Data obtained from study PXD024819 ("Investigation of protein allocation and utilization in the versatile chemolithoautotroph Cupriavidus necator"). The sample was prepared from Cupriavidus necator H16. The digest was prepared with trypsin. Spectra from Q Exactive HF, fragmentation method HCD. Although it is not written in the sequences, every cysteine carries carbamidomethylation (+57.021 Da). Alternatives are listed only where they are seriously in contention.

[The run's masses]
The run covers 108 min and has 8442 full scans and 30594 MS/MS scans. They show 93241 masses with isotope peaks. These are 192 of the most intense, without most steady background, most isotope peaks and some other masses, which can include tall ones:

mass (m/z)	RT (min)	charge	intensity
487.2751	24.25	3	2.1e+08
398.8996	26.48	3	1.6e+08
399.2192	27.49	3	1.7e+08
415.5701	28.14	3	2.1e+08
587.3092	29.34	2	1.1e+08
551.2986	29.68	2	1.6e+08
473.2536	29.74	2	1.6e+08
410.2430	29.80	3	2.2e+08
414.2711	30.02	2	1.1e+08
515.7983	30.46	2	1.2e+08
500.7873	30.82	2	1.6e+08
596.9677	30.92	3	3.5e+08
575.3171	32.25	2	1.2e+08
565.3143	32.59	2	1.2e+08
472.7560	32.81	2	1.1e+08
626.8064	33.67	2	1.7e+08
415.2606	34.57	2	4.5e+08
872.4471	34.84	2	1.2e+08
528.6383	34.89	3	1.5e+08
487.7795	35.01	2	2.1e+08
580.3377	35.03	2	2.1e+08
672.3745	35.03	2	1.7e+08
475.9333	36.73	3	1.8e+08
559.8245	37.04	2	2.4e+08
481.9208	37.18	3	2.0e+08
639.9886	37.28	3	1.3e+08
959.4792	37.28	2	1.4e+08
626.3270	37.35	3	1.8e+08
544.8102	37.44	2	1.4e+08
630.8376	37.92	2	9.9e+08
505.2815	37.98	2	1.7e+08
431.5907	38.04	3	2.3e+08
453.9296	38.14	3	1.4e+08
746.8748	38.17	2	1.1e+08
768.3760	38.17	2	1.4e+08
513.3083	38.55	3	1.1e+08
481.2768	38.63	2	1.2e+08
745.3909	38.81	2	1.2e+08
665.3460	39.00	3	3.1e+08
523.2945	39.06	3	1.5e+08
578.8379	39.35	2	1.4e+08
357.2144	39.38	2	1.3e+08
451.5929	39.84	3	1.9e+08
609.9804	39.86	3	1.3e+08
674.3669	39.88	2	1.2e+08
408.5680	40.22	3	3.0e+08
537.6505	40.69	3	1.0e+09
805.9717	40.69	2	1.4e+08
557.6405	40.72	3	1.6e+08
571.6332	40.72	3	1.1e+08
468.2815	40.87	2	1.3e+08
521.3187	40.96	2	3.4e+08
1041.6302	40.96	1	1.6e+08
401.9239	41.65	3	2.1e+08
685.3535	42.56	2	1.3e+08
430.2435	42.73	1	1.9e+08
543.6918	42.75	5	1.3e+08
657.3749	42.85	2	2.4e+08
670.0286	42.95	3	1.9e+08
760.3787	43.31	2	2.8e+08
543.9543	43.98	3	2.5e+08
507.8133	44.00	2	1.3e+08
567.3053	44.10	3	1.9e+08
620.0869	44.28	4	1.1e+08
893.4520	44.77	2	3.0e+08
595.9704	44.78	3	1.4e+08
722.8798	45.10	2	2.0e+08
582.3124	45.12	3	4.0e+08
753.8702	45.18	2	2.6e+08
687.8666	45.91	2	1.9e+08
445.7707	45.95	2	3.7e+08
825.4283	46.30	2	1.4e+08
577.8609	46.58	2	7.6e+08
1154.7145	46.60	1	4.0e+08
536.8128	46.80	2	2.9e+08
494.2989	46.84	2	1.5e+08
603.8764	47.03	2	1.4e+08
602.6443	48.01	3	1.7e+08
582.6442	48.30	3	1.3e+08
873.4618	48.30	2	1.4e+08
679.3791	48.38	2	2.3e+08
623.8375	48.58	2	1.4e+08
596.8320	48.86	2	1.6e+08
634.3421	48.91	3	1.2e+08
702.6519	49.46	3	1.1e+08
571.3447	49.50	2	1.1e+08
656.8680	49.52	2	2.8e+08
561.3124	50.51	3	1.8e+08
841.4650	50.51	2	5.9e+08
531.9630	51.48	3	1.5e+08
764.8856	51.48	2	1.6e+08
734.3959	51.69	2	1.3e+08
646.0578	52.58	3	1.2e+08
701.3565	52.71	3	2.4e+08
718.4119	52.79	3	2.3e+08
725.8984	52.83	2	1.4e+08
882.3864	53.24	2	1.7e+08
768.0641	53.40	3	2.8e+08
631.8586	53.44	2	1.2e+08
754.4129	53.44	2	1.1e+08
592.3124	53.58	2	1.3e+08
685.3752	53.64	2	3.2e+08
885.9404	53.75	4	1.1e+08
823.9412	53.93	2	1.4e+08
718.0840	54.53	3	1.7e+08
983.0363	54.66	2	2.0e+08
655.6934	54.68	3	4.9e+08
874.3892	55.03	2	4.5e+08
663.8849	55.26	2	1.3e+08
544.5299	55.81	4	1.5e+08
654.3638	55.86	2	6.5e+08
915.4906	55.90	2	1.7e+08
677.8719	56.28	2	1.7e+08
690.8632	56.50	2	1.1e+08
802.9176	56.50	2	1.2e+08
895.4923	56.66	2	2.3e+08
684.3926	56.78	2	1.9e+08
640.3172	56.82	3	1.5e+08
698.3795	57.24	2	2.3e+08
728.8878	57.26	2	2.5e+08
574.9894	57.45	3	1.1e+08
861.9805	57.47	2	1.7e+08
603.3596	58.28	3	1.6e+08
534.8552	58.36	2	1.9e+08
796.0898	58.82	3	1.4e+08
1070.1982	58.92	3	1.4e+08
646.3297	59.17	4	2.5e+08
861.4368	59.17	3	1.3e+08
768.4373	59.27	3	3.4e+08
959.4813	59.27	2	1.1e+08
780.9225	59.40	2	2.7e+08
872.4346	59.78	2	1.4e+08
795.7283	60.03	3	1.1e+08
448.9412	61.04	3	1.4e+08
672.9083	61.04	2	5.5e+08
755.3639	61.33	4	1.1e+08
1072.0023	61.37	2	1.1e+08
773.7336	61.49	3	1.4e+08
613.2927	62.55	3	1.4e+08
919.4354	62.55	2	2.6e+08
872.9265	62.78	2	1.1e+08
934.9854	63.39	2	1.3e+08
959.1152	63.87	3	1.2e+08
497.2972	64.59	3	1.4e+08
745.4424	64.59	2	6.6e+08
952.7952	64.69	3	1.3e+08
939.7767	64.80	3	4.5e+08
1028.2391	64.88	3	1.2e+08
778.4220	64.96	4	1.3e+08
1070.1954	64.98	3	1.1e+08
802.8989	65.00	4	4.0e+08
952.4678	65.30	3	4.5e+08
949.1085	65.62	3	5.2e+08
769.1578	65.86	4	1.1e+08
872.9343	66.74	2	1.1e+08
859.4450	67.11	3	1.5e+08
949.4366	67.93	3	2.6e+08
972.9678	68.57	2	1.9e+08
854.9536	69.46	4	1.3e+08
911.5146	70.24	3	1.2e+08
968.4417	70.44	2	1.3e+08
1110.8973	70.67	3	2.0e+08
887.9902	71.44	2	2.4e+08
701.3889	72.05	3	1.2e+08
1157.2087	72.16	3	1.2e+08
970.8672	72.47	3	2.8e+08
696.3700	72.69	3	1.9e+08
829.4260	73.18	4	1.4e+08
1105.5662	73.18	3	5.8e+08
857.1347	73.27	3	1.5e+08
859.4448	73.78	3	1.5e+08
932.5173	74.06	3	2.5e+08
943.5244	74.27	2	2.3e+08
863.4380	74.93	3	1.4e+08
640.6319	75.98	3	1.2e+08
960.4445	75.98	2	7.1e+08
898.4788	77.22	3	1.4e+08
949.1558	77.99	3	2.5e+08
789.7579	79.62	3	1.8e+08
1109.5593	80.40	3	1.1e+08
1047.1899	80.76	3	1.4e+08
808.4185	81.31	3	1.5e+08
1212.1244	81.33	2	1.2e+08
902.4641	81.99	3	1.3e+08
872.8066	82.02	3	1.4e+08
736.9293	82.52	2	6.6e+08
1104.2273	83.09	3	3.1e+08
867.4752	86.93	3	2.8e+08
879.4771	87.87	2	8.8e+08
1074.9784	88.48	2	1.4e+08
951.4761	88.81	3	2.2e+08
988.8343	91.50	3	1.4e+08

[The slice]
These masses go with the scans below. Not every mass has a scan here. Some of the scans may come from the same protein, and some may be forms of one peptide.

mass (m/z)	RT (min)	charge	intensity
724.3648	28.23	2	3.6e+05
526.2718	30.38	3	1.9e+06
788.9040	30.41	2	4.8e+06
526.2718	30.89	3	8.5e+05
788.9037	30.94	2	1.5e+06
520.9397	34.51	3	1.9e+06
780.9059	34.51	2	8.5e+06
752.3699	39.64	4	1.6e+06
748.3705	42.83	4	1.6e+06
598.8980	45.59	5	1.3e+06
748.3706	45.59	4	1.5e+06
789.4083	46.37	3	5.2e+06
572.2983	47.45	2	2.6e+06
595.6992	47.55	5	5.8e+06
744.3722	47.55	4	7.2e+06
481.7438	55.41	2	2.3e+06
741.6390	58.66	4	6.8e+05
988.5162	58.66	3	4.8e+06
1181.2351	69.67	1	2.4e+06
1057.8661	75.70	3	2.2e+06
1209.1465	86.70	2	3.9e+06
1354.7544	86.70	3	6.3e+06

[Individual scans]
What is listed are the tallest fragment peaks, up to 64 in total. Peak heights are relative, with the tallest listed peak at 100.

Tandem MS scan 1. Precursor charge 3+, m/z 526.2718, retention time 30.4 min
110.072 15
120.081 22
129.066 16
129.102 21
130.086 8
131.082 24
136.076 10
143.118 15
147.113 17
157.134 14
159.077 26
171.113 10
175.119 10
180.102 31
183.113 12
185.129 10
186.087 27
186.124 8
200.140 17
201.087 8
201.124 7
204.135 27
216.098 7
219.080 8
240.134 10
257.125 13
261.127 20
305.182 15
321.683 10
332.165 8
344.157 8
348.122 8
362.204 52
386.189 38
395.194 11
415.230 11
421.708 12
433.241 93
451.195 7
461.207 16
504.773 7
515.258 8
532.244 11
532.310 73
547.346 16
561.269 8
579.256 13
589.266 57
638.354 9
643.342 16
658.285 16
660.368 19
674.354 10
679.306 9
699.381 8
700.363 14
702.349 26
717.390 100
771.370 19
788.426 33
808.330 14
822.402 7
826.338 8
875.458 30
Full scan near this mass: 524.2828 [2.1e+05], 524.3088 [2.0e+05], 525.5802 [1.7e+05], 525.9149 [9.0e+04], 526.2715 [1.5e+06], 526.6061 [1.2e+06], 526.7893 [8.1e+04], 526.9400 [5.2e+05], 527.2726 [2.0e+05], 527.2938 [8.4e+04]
Call: LM(ox)AEAGLSAGQVAGTGK
Match confidence: 0.99
Matched peaks: 717.390 (y8+); 433.241 (y5+); 532.310 (y6+); 589.266 (b6+); 362.204 (y4+); 788.426 (y9+); 875.458 (y10+); 204.135 (y2+); 186.087 (internal GQ); 159.077 (internal SA); 702.349 (b7+); 131.082 (internal SA-CO); 129.102 (y1-H2O+); 261.127 (b2+); 771.370 (b8-H2O+); 660.368 (y7+); 147.113 (y1+); 129.066 (internal AG); 643.342 (y7-NH3+); 461.207 (b4+); 143.118 (internal GL-CO); 305.182 (y3+); 700.363 (y8-NH3+); 257.125 (internal AGQ); 183.113 (internal LS-H2O); 532.244 (b5+); 415.230 (y5-H2O+); 674.354 (a7+); 171.113 (internal GL); 321.683 (y7-H2O++); 638.354 (b7-CH4SO+); 699.381 (y8-H2O+); 561.269 (a6+); 348.122 (internal M(ox)AE); 130.086 (y1-NH3+); 186.124 (y2-H2O+); 332.165 (b3+); 201.087 (internal AE); 219.080 (internal M(ox)A); 344.157 (internal SAGQ); 201.124 (internal LS); 216.098 (internal SAG)

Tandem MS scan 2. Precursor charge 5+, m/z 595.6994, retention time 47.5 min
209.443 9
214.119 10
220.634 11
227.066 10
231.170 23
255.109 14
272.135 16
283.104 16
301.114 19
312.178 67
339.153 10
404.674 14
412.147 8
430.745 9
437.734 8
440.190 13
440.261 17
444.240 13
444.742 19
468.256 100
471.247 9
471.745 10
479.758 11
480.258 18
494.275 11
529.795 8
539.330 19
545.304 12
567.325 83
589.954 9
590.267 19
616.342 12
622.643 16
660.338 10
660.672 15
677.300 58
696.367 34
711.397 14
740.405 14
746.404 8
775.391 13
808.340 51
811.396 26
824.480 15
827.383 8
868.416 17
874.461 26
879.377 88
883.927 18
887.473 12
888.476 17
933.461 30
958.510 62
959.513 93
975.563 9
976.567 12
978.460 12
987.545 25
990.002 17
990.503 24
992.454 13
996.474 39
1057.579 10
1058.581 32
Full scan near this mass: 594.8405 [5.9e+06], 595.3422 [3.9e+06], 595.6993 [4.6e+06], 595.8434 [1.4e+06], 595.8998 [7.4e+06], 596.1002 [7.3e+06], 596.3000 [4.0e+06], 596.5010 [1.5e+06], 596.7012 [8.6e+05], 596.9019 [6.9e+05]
Call: DRPVVEDGQIVIRPMNYLAMSYDHR
Match confidence: 0.99
Matched peaks: 468.256 (b4+); 879.377 (y7+); 567.325 (b5+); 312.178 (y2+); 677.300 (y5+); 808.340 (y6+); 996.474 (b9+); 696.367 (b6+); 933.461 (y15++); 811.396 (b7+); 990.503 (y16++ M+1); 539.330 (a5+); 590.267 (y4+); 301.114 (internal DGQ); 883.927 (y14++); 990.002 (y16++); 440.261 (a4+); 868.416 (b8+); 272.135 (b2+); 622.643 (y15+++); 660.672 (y16+++ M+1); 404.674 (y6++); 255.109 (b2-NH3+); 440.190 (y7++); 992.454 (y8+); 978.460 (b9-H2O+); 339.153 (y5++); 660.338 (y16+++); 827.383 (y13++)

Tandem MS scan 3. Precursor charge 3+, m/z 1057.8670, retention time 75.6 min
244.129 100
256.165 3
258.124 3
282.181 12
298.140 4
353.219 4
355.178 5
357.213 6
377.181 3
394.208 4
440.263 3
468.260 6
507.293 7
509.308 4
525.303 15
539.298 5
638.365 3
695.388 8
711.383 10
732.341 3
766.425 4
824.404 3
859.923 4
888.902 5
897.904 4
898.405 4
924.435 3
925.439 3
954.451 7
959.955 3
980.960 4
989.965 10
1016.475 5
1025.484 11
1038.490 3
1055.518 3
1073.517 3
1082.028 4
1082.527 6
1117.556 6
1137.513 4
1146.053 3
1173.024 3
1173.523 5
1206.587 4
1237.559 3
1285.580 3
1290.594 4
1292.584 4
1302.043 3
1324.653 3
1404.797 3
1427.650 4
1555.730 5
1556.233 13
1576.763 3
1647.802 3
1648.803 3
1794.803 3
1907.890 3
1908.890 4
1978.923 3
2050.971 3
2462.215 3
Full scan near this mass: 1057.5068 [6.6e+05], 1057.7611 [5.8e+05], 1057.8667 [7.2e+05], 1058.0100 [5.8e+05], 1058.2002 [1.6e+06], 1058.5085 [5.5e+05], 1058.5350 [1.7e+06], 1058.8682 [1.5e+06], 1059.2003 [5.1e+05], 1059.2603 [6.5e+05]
Call: AEMPSTSPYHLATSYSALAALAGVAWPALPGA
Match confidence: 0.90
Matched peaks: 244.129 (y3+); 525.303 (y6+); 282.181 (internal PAL); 1025.484 (b20++); 711.383 (y7+); 989.965 (b19++); 954.451 (b18++); 357.213 (y4+); 1082.527 (b21++ M+1); 468.260 (internal WPAL); 355.178 (internal AWP); 1016.475 (b20-H2O++); 888.902 (b17-H2O++); 898.405 (b17++ M+1); 1082.028 (b21++); 1908.890 (b18+ M+1); 980.960 (b19-H2O++); 897.904 (b17++); 1146.053 (b23++); 1907.890 (b18+); 1978.923 (b19+); 1285.580 (b12+); 258.124 (internal AW); 1794.803 (b17+); 256.165 (internal ALA)

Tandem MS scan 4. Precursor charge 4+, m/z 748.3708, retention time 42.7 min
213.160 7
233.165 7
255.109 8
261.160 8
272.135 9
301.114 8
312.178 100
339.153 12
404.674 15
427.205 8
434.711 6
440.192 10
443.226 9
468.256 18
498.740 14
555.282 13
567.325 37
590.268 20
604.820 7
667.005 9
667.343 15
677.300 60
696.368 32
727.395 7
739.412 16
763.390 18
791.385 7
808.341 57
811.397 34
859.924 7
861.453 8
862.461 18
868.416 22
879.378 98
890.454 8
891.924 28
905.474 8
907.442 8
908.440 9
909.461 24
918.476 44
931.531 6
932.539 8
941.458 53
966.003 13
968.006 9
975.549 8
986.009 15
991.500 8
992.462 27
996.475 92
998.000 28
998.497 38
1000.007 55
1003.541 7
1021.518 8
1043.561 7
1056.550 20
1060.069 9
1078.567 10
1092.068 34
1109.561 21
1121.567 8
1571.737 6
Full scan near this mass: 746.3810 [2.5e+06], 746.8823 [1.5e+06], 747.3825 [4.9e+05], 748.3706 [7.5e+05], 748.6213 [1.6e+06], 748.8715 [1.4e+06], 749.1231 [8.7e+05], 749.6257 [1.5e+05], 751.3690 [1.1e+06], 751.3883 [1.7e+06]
Compared with scan 2, the neutral mass is about 15.99 Da heavier. Recurring here: scan 2's y4+, y5+, y5++, y6+, y6++, y7+, y7++ and y8+. Shifted by that mass, divided by the ion's charge: that scan's y14++ to 891.924, y15++ to 941.458, y16++ to 998.000.
Call: DRPVVEDGQIVIRPM(ox)NYLAMSYDHR
Match confidence: 0.99
Matched peaks: 312.178 (y2+); 879.378 (y7+); 996.475 (b9+); 677.300 (y5+); 808.341 (y6+); 1000.007 (b17++); 941.458 (y15++); 918.476 (b16++); 998.497 (y16++ M+1); 567.325 (b5+); 811.397 (b7+); 1092.068 (b19++); 696.368 (b6+); 891.924 (y14++); 998.000 (y16++); 992.462 (y8+); 909.461 (y15-CH4SO++); 868.416 (b8+); 1109.561 (b10+); 1056.550 (b18++); 590.268 (y4+); 468.256 (b4+); 739.412 (b13++); 404.674 (y6++); 667.343 (b17+++ M+1); 498.740 (b9++); 555.282 (b10++); 966.003 (y16-CH4SO++); 339.153 (y5++); 440.192 (y7++); 272.135 (b2+); 667.005 (b17+++); 255.109 (b2-NH3+); 301.114 (internal DGQ); 427.205 (y3+); 991.500 (b17-NH3++); 861.453 (b15++); 604.820 (b11++); 213.160 (internal IV); 859.924 (y14-CH4SO++); 434.711 (b8++)

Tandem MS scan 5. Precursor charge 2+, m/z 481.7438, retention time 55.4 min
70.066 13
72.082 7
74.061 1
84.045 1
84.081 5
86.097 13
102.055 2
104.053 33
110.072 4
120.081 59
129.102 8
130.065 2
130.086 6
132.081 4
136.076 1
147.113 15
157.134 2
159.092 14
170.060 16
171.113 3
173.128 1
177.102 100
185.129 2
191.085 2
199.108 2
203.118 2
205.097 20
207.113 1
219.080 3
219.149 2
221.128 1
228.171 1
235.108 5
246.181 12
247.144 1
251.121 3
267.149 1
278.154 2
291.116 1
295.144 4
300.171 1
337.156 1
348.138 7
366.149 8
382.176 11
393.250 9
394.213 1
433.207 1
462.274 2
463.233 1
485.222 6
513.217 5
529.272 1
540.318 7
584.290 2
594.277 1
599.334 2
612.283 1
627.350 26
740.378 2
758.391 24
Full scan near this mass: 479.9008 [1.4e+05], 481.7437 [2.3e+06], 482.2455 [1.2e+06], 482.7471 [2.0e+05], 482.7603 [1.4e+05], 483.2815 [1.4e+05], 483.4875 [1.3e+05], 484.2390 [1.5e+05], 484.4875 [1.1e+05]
Call: GFMSFFVK
Match confidence: 0.99
Matched peaks: 177.102 (a2+); 120.081 (imm F); 104.053 (imm M); 627.350 (y5+); 758.391 (y6+); 205.097 (b2+); 147.113 (y1+); 246.181 (y2+); 382.176 (internal SFF); 393.250 (y3+); 129.102 (y1-H2O+); 366.149 (internal FMS); 540.318 (y4+); 348.138 (internal FMS-H2O); 72.082 (imm V); 130.086 (y1-NH3+); 84.081 (imm K-NH3); 513.217 (internal FMSF); 235.108 (internal SF); 295.144 (internal FF); 219.080 (internal MS); 740.378 (y6-H2O+); 219.149 (internal FV-CO); 191.085 (internal MS-CO); 228.171 (y2-H2O+); 267.149 (internal FF-CO); 207.113 (internal SF-CO); 247.144 (internal FV); 394.213 (internal FFV)

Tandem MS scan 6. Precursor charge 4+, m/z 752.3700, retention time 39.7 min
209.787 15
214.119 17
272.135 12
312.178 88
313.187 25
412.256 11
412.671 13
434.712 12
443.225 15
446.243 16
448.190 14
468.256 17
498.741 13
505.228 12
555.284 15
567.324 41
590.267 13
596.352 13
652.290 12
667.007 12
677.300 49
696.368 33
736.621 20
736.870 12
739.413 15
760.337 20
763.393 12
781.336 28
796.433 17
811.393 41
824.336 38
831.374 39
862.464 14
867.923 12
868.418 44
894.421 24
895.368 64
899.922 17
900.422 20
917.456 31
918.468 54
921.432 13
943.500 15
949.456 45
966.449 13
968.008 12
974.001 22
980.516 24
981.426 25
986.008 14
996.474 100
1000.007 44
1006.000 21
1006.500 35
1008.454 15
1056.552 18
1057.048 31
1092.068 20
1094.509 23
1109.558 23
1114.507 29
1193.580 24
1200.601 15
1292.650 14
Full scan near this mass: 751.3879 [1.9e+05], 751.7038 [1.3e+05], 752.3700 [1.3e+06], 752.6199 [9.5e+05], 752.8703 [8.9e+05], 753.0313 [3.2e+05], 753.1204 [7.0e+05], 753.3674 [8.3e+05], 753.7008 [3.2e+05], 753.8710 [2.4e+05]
Against scan 4, the neutral mass is about 16.00 Da heavier. The peaks in common include scan 4's b16++, b17++, b17+++, b18++, b19++, y2+, y4+ and y5+. Moved by the same mass, divided by the ion's charge: scan 4's y6+ to 824.336, y6++ to 412.671, y7+ to 895.368, y7++ to 448.190, y8+ to 1008.454.
Call: DRPVVEDGQIVIRPM(ox)NYLAM(ox)SYDHR
Match confidence: 0.99
Matched peaks: 996.474 (b9+); 312.178 (y2+); 895.368 (y7+); 918.468 (b16++); 677.300 (y5+); 949.456 (y15++); 868.418 (b8+); 1000.007 (b17++); 811.393 (b7+); 567.324 (b5+); 831.374 (y7-CH4SO+); 824.336 (y6+); 1006.500 (y16++ M+1); 696.368 (b6+); 1057.048 (b18++ M+1); 917.456 (y15-CH4SO++); 1109.558 (b10+); 974.001 (y16-CH4SO++); 1006.000 (y16++); 900.422 (y14++ M+1); 760.337 (y6-CH4SO+); 1092.068 (b19++); 1056.552 (b18++); 468.256 (b4+); 899.922 (y14++); 739.413 (b13++); 1008.454 (y8+); 555.284 (b10++); 448.190 (y7++); 412.671 (y6++); 498.741 (b9++); 590.267 (y4+); 667.007 (b17+++); 867.923 (y14-CH4SO++); 434.712 (b8++); 272.135 (b2+)

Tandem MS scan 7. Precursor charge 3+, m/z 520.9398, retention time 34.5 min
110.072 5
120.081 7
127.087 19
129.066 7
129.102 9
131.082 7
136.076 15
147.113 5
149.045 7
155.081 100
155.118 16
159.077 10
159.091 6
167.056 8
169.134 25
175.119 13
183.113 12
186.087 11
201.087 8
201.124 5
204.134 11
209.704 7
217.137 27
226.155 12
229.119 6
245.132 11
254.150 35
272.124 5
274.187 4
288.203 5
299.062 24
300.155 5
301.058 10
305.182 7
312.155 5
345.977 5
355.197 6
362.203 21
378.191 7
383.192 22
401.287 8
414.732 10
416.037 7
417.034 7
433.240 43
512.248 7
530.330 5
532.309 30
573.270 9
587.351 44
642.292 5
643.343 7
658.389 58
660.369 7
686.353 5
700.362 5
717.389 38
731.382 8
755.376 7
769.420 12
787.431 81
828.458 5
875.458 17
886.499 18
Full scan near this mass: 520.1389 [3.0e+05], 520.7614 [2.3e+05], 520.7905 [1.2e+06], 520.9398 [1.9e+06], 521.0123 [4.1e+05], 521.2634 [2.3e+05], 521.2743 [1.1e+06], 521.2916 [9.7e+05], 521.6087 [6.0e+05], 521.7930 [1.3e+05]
Relative to scan 1, the neutral mass is about 16.00 Da lighter. Shared peaks include that scan's y2+, y3+, y4+, y5+, y6+, y7+, y8+ and y10+. Shifted by that mass: scan 1's b2+ to 245.132, b6+ to 573.270, b7+ to 686.353.
Call: LMAEAGLSAGQVAGTGK
Match confidence: 0.99
Matched peaks: 433.240 (y5+); 717.389 (y8+); 532.309 (y6+); 217.137 (a2+); 362.203 (y4+); 875.458 (y10+); 245.132 (b2+); 204.134 (y2+); 573.270 (b6+); 129.102 (y1-H2O+); 755.376 (b8-H2O+); 660.369 (y7+); 305.182 (y3+); 643.343 (y7-NH3+); 147.113 (y1+); 272.124 (internal AEA); 700.362 (y8-NH3+); 686.353 (b7+)

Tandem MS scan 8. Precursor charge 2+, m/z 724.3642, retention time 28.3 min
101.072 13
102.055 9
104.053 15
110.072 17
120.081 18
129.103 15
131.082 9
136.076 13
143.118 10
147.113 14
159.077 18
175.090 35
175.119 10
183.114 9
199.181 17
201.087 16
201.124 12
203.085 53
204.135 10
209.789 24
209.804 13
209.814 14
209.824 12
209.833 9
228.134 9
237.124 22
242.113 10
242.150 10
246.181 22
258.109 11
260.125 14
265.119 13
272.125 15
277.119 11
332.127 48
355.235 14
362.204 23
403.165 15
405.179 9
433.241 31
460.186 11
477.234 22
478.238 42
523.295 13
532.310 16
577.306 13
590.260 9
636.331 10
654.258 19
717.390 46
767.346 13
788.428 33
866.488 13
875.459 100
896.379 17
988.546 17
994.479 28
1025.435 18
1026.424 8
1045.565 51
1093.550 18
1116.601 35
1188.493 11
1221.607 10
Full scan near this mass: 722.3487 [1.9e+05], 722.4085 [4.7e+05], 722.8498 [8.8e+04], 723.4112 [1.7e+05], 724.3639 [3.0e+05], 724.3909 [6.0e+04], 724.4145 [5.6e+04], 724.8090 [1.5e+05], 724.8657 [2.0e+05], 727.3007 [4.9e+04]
Against scan 7, the neutral mass is about 113.08 Da lighter. The peaks in common include that scan's y1+, y2+, y4+, y5+, y6+, y8+ and y10+. Moved by the same mass: that scan's b6+ to 460.186 (b5+ here).
Call: MAEAGLSAGQVAGTGK
Match confidence: 0.99
Matched peaks: 875.459 (y10+); 203.085 (b2+); 1045.565 (y12+); 332.127 (b3+); 717.390 (y8+); 1116.601 (y13+); 175.090 (a2+); 788.428 (y9+); 433.241 (y5+); 362.204 (y4+); 159.077 (internal SA); 988.546 (y11+); 201.087 (internal AE); 532.310 (y6+); 403.165 (b4+); 129.103 (y1-H2O+); 272.125 (internal AEA); 104.053 (imm M); 147.113 (y1+); 101.072 (imm Q); 201.124 (internal LS); 460.186 (b5+); 258.109 (internal EAG); 204.135 (y2+); 242.150 (internal AGL); 131.082 (internal SA-CO); 228.134 (internal QV); 102.055 (imm E); 183.114 (internal LS-H2O)

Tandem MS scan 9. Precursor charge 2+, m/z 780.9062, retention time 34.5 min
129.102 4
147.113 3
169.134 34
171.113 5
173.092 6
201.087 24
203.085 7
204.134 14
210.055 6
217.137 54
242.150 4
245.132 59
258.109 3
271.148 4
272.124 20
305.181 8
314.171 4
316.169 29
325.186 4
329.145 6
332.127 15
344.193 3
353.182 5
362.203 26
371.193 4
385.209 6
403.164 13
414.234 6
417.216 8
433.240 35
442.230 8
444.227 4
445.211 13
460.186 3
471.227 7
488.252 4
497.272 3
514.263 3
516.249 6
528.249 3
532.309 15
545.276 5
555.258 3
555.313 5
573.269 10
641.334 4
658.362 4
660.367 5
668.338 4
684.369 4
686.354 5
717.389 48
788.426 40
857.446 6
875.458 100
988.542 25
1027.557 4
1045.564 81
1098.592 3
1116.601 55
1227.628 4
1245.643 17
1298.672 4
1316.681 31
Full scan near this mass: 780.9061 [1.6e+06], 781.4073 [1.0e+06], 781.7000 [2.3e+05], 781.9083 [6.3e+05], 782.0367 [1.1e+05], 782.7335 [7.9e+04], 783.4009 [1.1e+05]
The same neutral mass as scan 7, in a different charge state and at about the same time. The peaks in common include that scan's y2+, y3+, y4+, y5+, y6+, y7+, y8+ and y10+.
Call: LMAEAGLSAGQVAGTGK
Match confidence: 0.99
Matched peaks: 875.458 (y10+); 1045.564 (y12+); 245.132 (b2+); 1116.601 (y13+); 217.137 (a2+); 717.389 (y8+); 788.426 (y9+); 433.240 (y5+); 1316.681 (y15+); 316.169 (b3+); 362.203 (y4+); 988.542 (y11+); 201.087 (internal AE); 272.124 (internal AEA); 1245.643 (y14+); 332.127 (internal MAE); 532.309 (y6+); 204.134 (y2+); 445.211 (b4+); 403.164 (internal MAEA); 573.269 (b6+); 305.181 (y3+); 417.216 (a4+); 203.085 (internal MA); 857.446 (y10-H2O+); 173.092 (internal AE-CO); 329.145 (internal AEAG); 516.249 (b5+); 545.276 (a6+); 171.113 (internal GL); 660.367 (y7+); 686.354 (b7+); 1027.557 (y12-H2O+); 129.102 (y1-H2O+); 1227.628 (y14-H2O+); 668.338 (b7-H2O+); 658.362 (a7+); 488.252 (a5+); 242.150 (internal AGL); 1298.672 (y15-H2O+); 371.193 (internal EAGL); 1098.592 (y13-H2O+); 147.113 (y1+); 344.193 (y4-H2O+); 258.109 (internal EAG); 555.258 (b6-H2O+)

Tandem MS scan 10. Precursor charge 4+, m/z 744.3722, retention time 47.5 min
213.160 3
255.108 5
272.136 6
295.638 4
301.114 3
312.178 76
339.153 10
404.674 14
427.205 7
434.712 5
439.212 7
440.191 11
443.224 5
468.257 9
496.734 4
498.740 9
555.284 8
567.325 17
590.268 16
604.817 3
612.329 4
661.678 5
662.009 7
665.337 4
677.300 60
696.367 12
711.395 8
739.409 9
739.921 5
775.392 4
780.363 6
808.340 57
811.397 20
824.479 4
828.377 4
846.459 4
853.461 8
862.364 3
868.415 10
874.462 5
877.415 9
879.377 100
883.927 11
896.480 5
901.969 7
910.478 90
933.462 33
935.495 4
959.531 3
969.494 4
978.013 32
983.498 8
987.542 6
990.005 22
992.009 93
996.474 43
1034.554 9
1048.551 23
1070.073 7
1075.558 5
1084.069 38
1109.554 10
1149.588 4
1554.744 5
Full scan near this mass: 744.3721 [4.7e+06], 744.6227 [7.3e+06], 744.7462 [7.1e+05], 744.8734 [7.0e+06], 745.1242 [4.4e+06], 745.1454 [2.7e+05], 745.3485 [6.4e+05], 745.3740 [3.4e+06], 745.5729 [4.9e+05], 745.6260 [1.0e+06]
The same neutral mass as scan 2, at another charge and at about the same time. Shared peaks include that scan's y5++, y6+, y6++, y7+, y7++, y14++, y15++ and y16++.
Call: DRPVVEDGQIVIRPMNYLAMSYDHR
Match confidence: 0.99
Matched peaks: 879.377 (y7+); 992.009 (b17++); 910.478 (b16++); 312.178 (y2+); 677.300 (y5+); 808.340 (y6+); 996.474 (b9+); 1084.069 (b19++); 933.462 (y15++); 1048.551 (b18++); 990.005 (y16++); 811.397 (b7+); 567.325 (b5+); 590.268 (y4+); 404.674 (y6++); 696.367 (b6+); 883.927 (y14++); 440.191 (y7++); 339.153 (y5++); 868.415 (b8+); 1109.554 (b10+); 468.257 (b4+); 498.740 (b9++); 739.409 (b13++); 983.498 (b17-NH3++); 555.284 (b10++); 853.461 (b15++); 662.009 (b17+++ M+1); 901.969 (b16-NH3++); 427.205 (y3+); 272.136 (b2+); 1075.558 (b19-NH3++); 661.678 (b17+++); 434.712 (b8++); 255.108 (b2-NH3+); 295.638 (y4++); 496.734 (y8++); 1149.588 (b20++); 301.114 (internal DGQ); 213.160 (internal IV); 604.817 (b11++)

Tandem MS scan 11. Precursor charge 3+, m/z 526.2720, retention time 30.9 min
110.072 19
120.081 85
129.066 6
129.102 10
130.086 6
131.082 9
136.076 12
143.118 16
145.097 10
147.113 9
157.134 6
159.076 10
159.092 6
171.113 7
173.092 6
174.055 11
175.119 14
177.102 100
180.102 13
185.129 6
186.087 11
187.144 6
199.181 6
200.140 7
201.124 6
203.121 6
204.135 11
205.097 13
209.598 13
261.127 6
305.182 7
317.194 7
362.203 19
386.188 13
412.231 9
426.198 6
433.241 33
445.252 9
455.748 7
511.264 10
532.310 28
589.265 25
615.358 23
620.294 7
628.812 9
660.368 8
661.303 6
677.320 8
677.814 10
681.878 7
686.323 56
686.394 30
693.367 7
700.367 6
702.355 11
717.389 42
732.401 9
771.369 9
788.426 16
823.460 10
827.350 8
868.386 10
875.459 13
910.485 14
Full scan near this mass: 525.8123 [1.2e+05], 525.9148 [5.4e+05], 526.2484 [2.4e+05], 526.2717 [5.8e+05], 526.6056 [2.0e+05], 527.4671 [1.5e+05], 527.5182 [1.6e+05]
Same precursor as scan 1 and at about the same time. The peaks in common include scan 1's y3+, y4+, y5+, y6+, y7+, y8+, y9+ and y10+.
Call: LM(ox)AEAGLSAGQVAGTGK
Match confidence: 0.99
Matched peaks: 717.389 (y8+); 433.241 (y5+); 532.310 (y6+); 589.265 (b6+); 362.203 (y4+); 788.426 (y9+); 875.459 (y10+); 702.355 (b7+); 204.135 (y2+); 129.102 (y1-H2O+); 147.113 (y1+); 771.369 (b8-H2O+); 660.368 (y7+); 305.182 (y3+); 173.092 (y4-NH3++); 261.127 (b2+); 700.367 (y8-NH3+); 130.086 (y1-NH3+)

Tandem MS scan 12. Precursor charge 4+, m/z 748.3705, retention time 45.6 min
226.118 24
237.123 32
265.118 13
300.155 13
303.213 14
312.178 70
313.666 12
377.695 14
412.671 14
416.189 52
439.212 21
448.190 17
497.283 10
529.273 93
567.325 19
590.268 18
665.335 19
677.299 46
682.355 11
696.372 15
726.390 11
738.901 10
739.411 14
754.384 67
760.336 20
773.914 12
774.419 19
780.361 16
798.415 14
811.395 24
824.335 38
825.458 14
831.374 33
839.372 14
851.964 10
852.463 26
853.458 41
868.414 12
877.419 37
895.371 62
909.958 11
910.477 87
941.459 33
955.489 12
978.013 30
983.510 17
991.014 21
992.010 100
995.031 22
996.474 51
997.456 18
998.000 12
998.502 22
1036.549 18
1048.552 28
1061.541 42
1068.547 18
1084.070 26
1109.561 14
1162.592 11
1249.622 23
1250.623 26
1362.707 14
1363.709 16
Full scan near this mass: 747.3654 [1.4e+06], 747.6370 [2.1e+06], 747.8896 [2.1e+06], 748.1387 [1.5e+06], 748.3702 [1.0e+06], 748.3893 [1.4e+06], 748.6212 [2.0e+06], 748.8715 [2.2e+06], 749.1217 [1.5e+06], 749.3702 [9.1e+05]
The same precursor as scan 4, but 3 min later. A modification may sit on another residue here, which would move the fragments between the two sites. Recurring here: that scan's b9+, b10+, b13++, y2+, y4+, y5+, y15++ and y16++.
Call: DRPVVEDGQIVIRPMNYLAM(ox)SYDHR
Match confidence: 0.99
Matched peaks: 992.010 (b17++); 910.477 (b16++); 312.178 (y2+); 895.371 (y7+); 416.189 (y7-CH4SO++); 996.474 (b9+); 677.299 (y5+); 853.458 (b15++); 824.335 (y6+); 941.459 (y15++); 831.374 (y7-CH4SO+); 1048.552 (b18++); 1084.070 (b19++); 226.118 (b4-NH3++); 811.395 (b7+); 998.502 (y16++ M+1); 760.336 (y6-CH4SO+); 567.325 (b5+); 590.268 (y4+); 448.190 (y7++); 696.372 (b6+); 1109.561 (b10+); 739.411 (b13++); 412.671 (y6++); 998.000 (y16++); 868.414 (b8+)

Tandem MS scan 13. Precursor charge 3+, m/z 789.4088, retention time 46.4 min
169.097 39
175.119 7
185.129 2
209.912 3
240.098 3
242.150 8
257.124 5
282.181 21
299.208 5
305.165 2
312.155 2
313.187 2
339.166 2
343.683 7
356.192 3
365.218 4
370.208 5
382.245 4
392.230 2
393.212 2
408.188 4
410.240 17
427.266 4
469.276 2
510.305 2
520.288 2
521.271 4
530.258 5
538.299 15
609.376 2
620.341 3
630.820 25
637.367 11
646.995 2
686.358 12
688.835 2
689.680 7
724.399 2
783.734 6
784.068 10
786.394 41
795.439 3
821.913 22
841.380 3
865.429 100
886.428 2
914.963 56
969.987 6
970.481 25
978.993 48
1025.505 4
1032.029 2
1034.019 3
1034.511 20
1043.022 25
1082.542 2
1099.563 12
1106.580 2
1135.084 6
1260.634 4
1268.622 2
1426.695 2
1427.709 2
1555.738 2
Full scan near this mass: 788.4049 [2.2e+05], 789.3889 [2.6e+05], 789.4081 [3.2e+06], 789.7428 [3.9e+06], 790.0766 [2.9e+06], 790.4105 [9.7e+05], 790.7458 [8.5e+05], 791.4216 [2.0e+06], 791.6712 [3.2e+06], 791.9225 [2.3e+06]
Call: PALQQVSAPVDFAALGDRPEER
Match confidence: 0.99
Matched peaks: 865.429 (y16++); 914.963 (y17++); 978.993 (y18++); 786.394 (y14++); 169.097 (b2+); 630.820 (y11++); 1043.022 (y19++); 970.481 (y18-NH3++); 821.913 (y15++); 282.181 (b3+); 1034.511 (y19-NH3++); 410.240 (b4+); 538.299 (b5+); 1099.563 (y20++); 686.358 (y5+); 637.367 (b6+); 784.068 (precursor-NH3+++ M+1); 242.150 (internal LQ); 343.683 (y5++); 175.119 (y1+); 969.987 (y18-H2O++); 1135.084 (y21++); 783.734 (precursor-NH3+++); 370.208 (internal LQQ); 257.124 (internal QQ); 530.258 (y4+); 521.271 (b5-NH3+); 1260.634 (y11+); 1025.505 (y9-NH3+); 382.245 (a4+); 1034.019 (y19-H2O++); 841.380 (y7-NH3+); 356.192 (internal QQV); 795.439 (b8+); 620.341 (b6-NH3+); 312.155 (internal PVD); 609.376 (a6+); 724.399 (b7+); 520.288 (b5-H2O+); 313.187 (internal ALQ); 510.305 (a5+); 392.230 (b4-H2O+); 185.129 (internal AL); 469.276 (internal LQQV); 393.212 (b4-NH3+); 1106.580 (b11+); 1032.029 (b20++)

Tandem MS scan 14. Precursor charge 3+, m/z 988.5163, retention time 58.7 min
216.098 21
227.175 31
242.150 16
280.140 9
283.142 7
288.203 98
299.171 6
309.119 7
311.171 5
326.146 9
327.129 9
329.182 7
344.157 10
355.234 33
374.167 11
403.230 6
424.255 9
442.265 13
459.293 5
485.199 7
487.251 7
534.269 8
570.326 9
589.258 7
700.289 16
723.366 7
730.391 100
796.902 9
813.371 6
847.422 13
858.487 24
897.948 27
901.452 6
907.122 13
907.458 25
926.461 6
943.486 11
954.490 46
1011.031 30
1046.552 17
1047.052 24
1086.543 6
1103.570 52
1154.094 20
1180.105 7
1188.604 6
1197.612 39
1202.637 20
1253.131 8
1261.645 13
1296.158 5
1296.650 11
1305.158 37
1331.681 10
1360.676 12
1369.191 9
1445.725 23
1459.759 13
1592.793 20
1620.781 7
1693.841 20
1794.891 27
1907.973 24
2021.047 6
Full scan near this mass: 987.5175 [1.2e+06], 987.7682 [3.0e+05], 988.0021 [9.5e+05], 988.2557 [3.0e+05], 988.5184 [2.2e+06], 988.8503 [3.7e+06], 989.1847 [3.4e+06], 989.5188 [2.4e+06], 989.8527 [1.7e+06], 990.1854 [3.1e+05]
Call: LLQSQSTNAILTTFNEVNMKPVMDLR
Match confidence: 0.99
Matched peaks: 730.391 (y6+); 288.203 (y2+); 1103.570 (y9+); 954.490 (y16++); 1197.612 (y21++); 1305.158 (y23++); 355.234 (b3+); 227.175 (b2+); 1011.031 (y17++); 897.948 (y15++); 1794.891 (y15+); 1907.973 (y16+); 858.487 (y7+); 1047.052 (y18++ M+1); 1445.725 (y12+); 216.098 (internal QS); 1592.793 (y13+); 1154.094 (y20++); 1693.841 (y14+); 1202.637 (y10+); 1046.552 (y18++); 242.150 (internal LQ); 442.265 (b4+); 847.422 (y14++); 1261.645 (y22++); 1360.676 (y24-NH3++); 943.486 (b9+); 374.167 (internal STNA); 1296.650 (y23-NH3++); 1331.681 (y11+); 344.157 (internal QSQ); 326.146 (internal QSQ-H2O); 570.326 (b5+); 1369.191 (y24++); 424.255 (b4-H2O+); 796.902 (y13++); 1253.131 (y22-NH3++); 534.269 (y4+); 723.366 (y12++); 329.182 (internal LQS); 926.461 (b9-NH3+); 1188.604 (y21-H2O++); 1086.543 (y9-NH3+); 403.230 (y3+); 299.171 (internal NAI); 2021.047 (y17+); 311.171 (internal LQS-H2O); 1296.158 (y23-H2O++)

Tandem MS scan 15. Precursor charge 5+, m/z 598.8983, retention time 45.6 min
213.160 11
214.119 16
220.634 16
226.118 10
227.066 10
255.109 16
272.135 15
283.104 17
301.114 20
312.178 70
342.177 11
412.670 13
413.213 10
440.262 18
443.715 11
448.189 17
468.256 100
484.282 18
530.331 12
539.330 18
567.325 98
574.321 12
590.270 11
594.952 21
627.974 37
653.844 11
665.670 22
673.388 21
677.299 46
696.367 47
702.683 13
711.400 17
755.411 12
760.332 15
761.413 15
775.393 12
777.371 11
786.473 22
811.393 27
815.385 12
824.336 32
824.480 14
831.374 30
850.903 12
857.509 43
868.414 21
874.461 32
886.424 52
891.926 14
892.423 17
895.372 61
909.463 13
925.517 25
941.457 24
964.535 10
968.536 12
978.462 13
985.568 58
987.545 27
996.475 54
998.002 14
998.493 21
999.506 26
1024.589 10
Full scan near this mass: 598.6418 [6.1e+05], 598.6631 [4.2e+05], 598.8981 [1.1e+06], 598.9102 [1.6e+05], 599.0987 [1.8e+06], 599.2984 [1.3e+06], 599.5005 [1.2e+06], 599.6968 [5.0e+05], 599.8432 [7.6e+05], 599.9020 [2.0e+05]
Same neutral mass as scan 4, at another charge, but 3 min later. A modification may sit on another residue here, which would move the fragments between the two sites. The peaks in common include scan 4's b8+, b9+, y2+, y4+, y5+, y14++, y15++ and y16++.
Call: DRPVVEDGQIVIRPMNYLAM(ox)SYDHR
Match confidence: 0.99
Matched peaks: 468.256 (b4+); 567.325 (b5+); 312.178 (y2+); 895.372 (y7+); 996.475 (b9+); 696.367 (b6+); 677.299 (y5+); 627.974 (y15+++); 824.336 (y6+); 831.374 (y7-CH4SO+); 811.393 (b7+); 941.457 (y15++); 665.670 (y16+++); 594.952 (y14+++); 868.414 (b8+); 301.114 (internal DGQ); 440.262 (a4+); 539.330 (a5+); 892.423 (y14++ M+1); 448.189 (y7++); 255.109 (b2-NH3+); 272.135 (b2+); 760.332 (y6-CH4SO+); 891.926 (y14++); 998.002 (y16++); 978.462 (b9-H2O+); 909.463 (y15-CH4SO++); 412.670 (y6++); 590.270 (y4+); 213.160 (internal IV); 226.118 (b4-NH3++)
Likely co-fragmented peptide: NVQALVENLAK/2 at m/z 599.84, with 214.119 (b2+); 342.177 (b3+); 413.213 (b4+); 574.321 (y5+); 673.388 (y6+); 786.473 (y7+); 857.509 (y8+); 985.568 (y9+)

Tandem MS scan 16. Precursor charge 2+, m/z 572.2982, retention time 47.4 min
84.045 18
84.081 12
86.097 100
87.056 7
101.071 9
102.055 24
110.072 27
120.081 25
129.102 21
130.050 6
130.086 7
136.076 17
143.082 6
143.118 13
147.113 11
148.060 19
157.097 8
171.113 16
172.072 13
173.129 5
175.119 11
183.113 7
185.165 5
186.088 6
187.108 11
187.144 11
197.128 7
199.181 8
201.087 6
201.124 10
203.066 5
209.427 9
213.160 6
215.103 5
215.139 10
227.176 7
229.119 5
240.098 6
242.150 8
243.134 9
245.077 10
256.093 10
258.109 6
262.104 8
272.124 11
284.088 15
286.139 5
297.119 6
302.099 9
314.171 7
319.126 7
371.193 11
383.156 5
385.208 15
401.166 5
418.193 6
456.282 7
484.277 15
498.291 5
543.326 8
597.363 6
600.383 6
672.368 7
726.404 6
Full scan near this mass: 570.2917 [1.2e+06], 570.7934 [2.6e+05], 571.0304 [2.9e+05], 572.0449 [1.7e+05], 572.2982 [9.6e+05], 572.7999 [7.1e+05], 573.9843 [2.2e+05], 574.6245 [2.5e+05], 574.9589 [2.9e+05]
Call: VAAELIEVGNE
Match confidence: 0.99
Matched peaks: 86.097 (imm L/I); 102.055 (imm E); 148.060 (y1+); 84.045 (imm E-H2O); 171.113 (b2+); 385.208 (internal AAEL); 484.277 (b5+); 143.118 (a2+); 272.124 (internal AAE); 371.193 (b4+); 245.077 (y2-NH3+); 302.099 (y3-NH3+); 262.104 (y2+); 242.150 (b3+); 314.171 (internal AEL); 87.056 (imm N); 319.126 (y3+); 456.282 (a5+); 130.050 (y1-H2O+); 597.363 (b6+); 418.193 (y4+); 726.404 (b7+); 401.166 (y4-NH3+); 286.139 (internal EVG)

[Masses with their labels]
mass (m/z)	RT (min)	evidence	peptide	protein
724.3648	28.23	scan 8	MAEAGLSAGQVAGTGK	sucB
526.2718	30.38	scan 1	LM(ox)AEAGLSAGQVAGTGK	sucB
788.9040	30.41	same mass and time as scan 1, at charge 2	LM(ox)AEAGLSAGQVAGTGK	sucB
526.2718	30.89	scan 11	LM(ox)AEAGLSAGQVAGTGK	sucB
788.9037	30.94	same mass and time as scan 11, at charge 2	LM(ox)AEAGLSAGQVAGTGK	sucB
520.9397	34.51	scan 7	LMAEAGLSAGQVAGTGK	sucB
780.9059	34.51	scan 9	LMAEAGLSAGQVAGTGK	sucB
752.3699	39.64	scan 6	DRPVVEDGQIVIRPM(ox)NYLAM(ox)SYDHR	sucB
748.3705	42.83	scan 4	DRPVVEDGQIVIRPM(ox)NYLAMSYDHR	sucB
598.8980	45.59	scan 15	DRPVVEDGQIVIRPMNYLAM(ox)SYDHR	sucB
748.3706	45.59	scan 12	DRPVVEDGQIVIRPMNYLAM(ox)SYDHR	sucB
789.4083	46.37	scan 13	PALQQVSAPVDFAALGDRPEER	sucB
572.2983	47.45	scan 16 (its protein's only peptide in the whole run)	VAAELIEVGNE	Uncharacterized protein (Q0K8S1) (rests on one peptide)
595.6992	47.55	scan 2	DRPVVEDGQIVIRPMNYLAMSYDHR	sucB
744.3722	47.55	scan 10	DRPVVEDGQIVIRPMNYLAMSYDHR	sucB
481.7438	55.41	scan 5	GFMSFFVK	sucB
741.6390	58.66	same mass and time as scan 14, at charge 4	LLQSQSTNAILTTFNEVNMKPVMDLR	sucB
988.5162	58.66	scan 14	LLQSQSTNAILTTFNEVNMKPVMDLR	sucB
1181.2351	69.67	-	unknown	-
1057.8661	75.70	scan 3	AEMPSTSPYHLATSYSALAALAGVAWPALPGA	Mannose-6-phosphate isomerase (Q0K231)
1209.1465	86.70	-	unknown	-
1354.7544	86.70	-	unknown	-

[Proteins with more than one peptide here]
- Scans 1, 2, 4, 5, 6, 7, 8, 9, 10, 11, 12, 13, 14 and 15: 6 peptides of Dihydrolipoyllysine-residue succinyltransferase component of 2-oxoglutarate dehydrogenase complex (sucB, P52993). These scans cover residues 123-139, 168-189, 203-228, 244-251 and 364-388 of its 416 residues.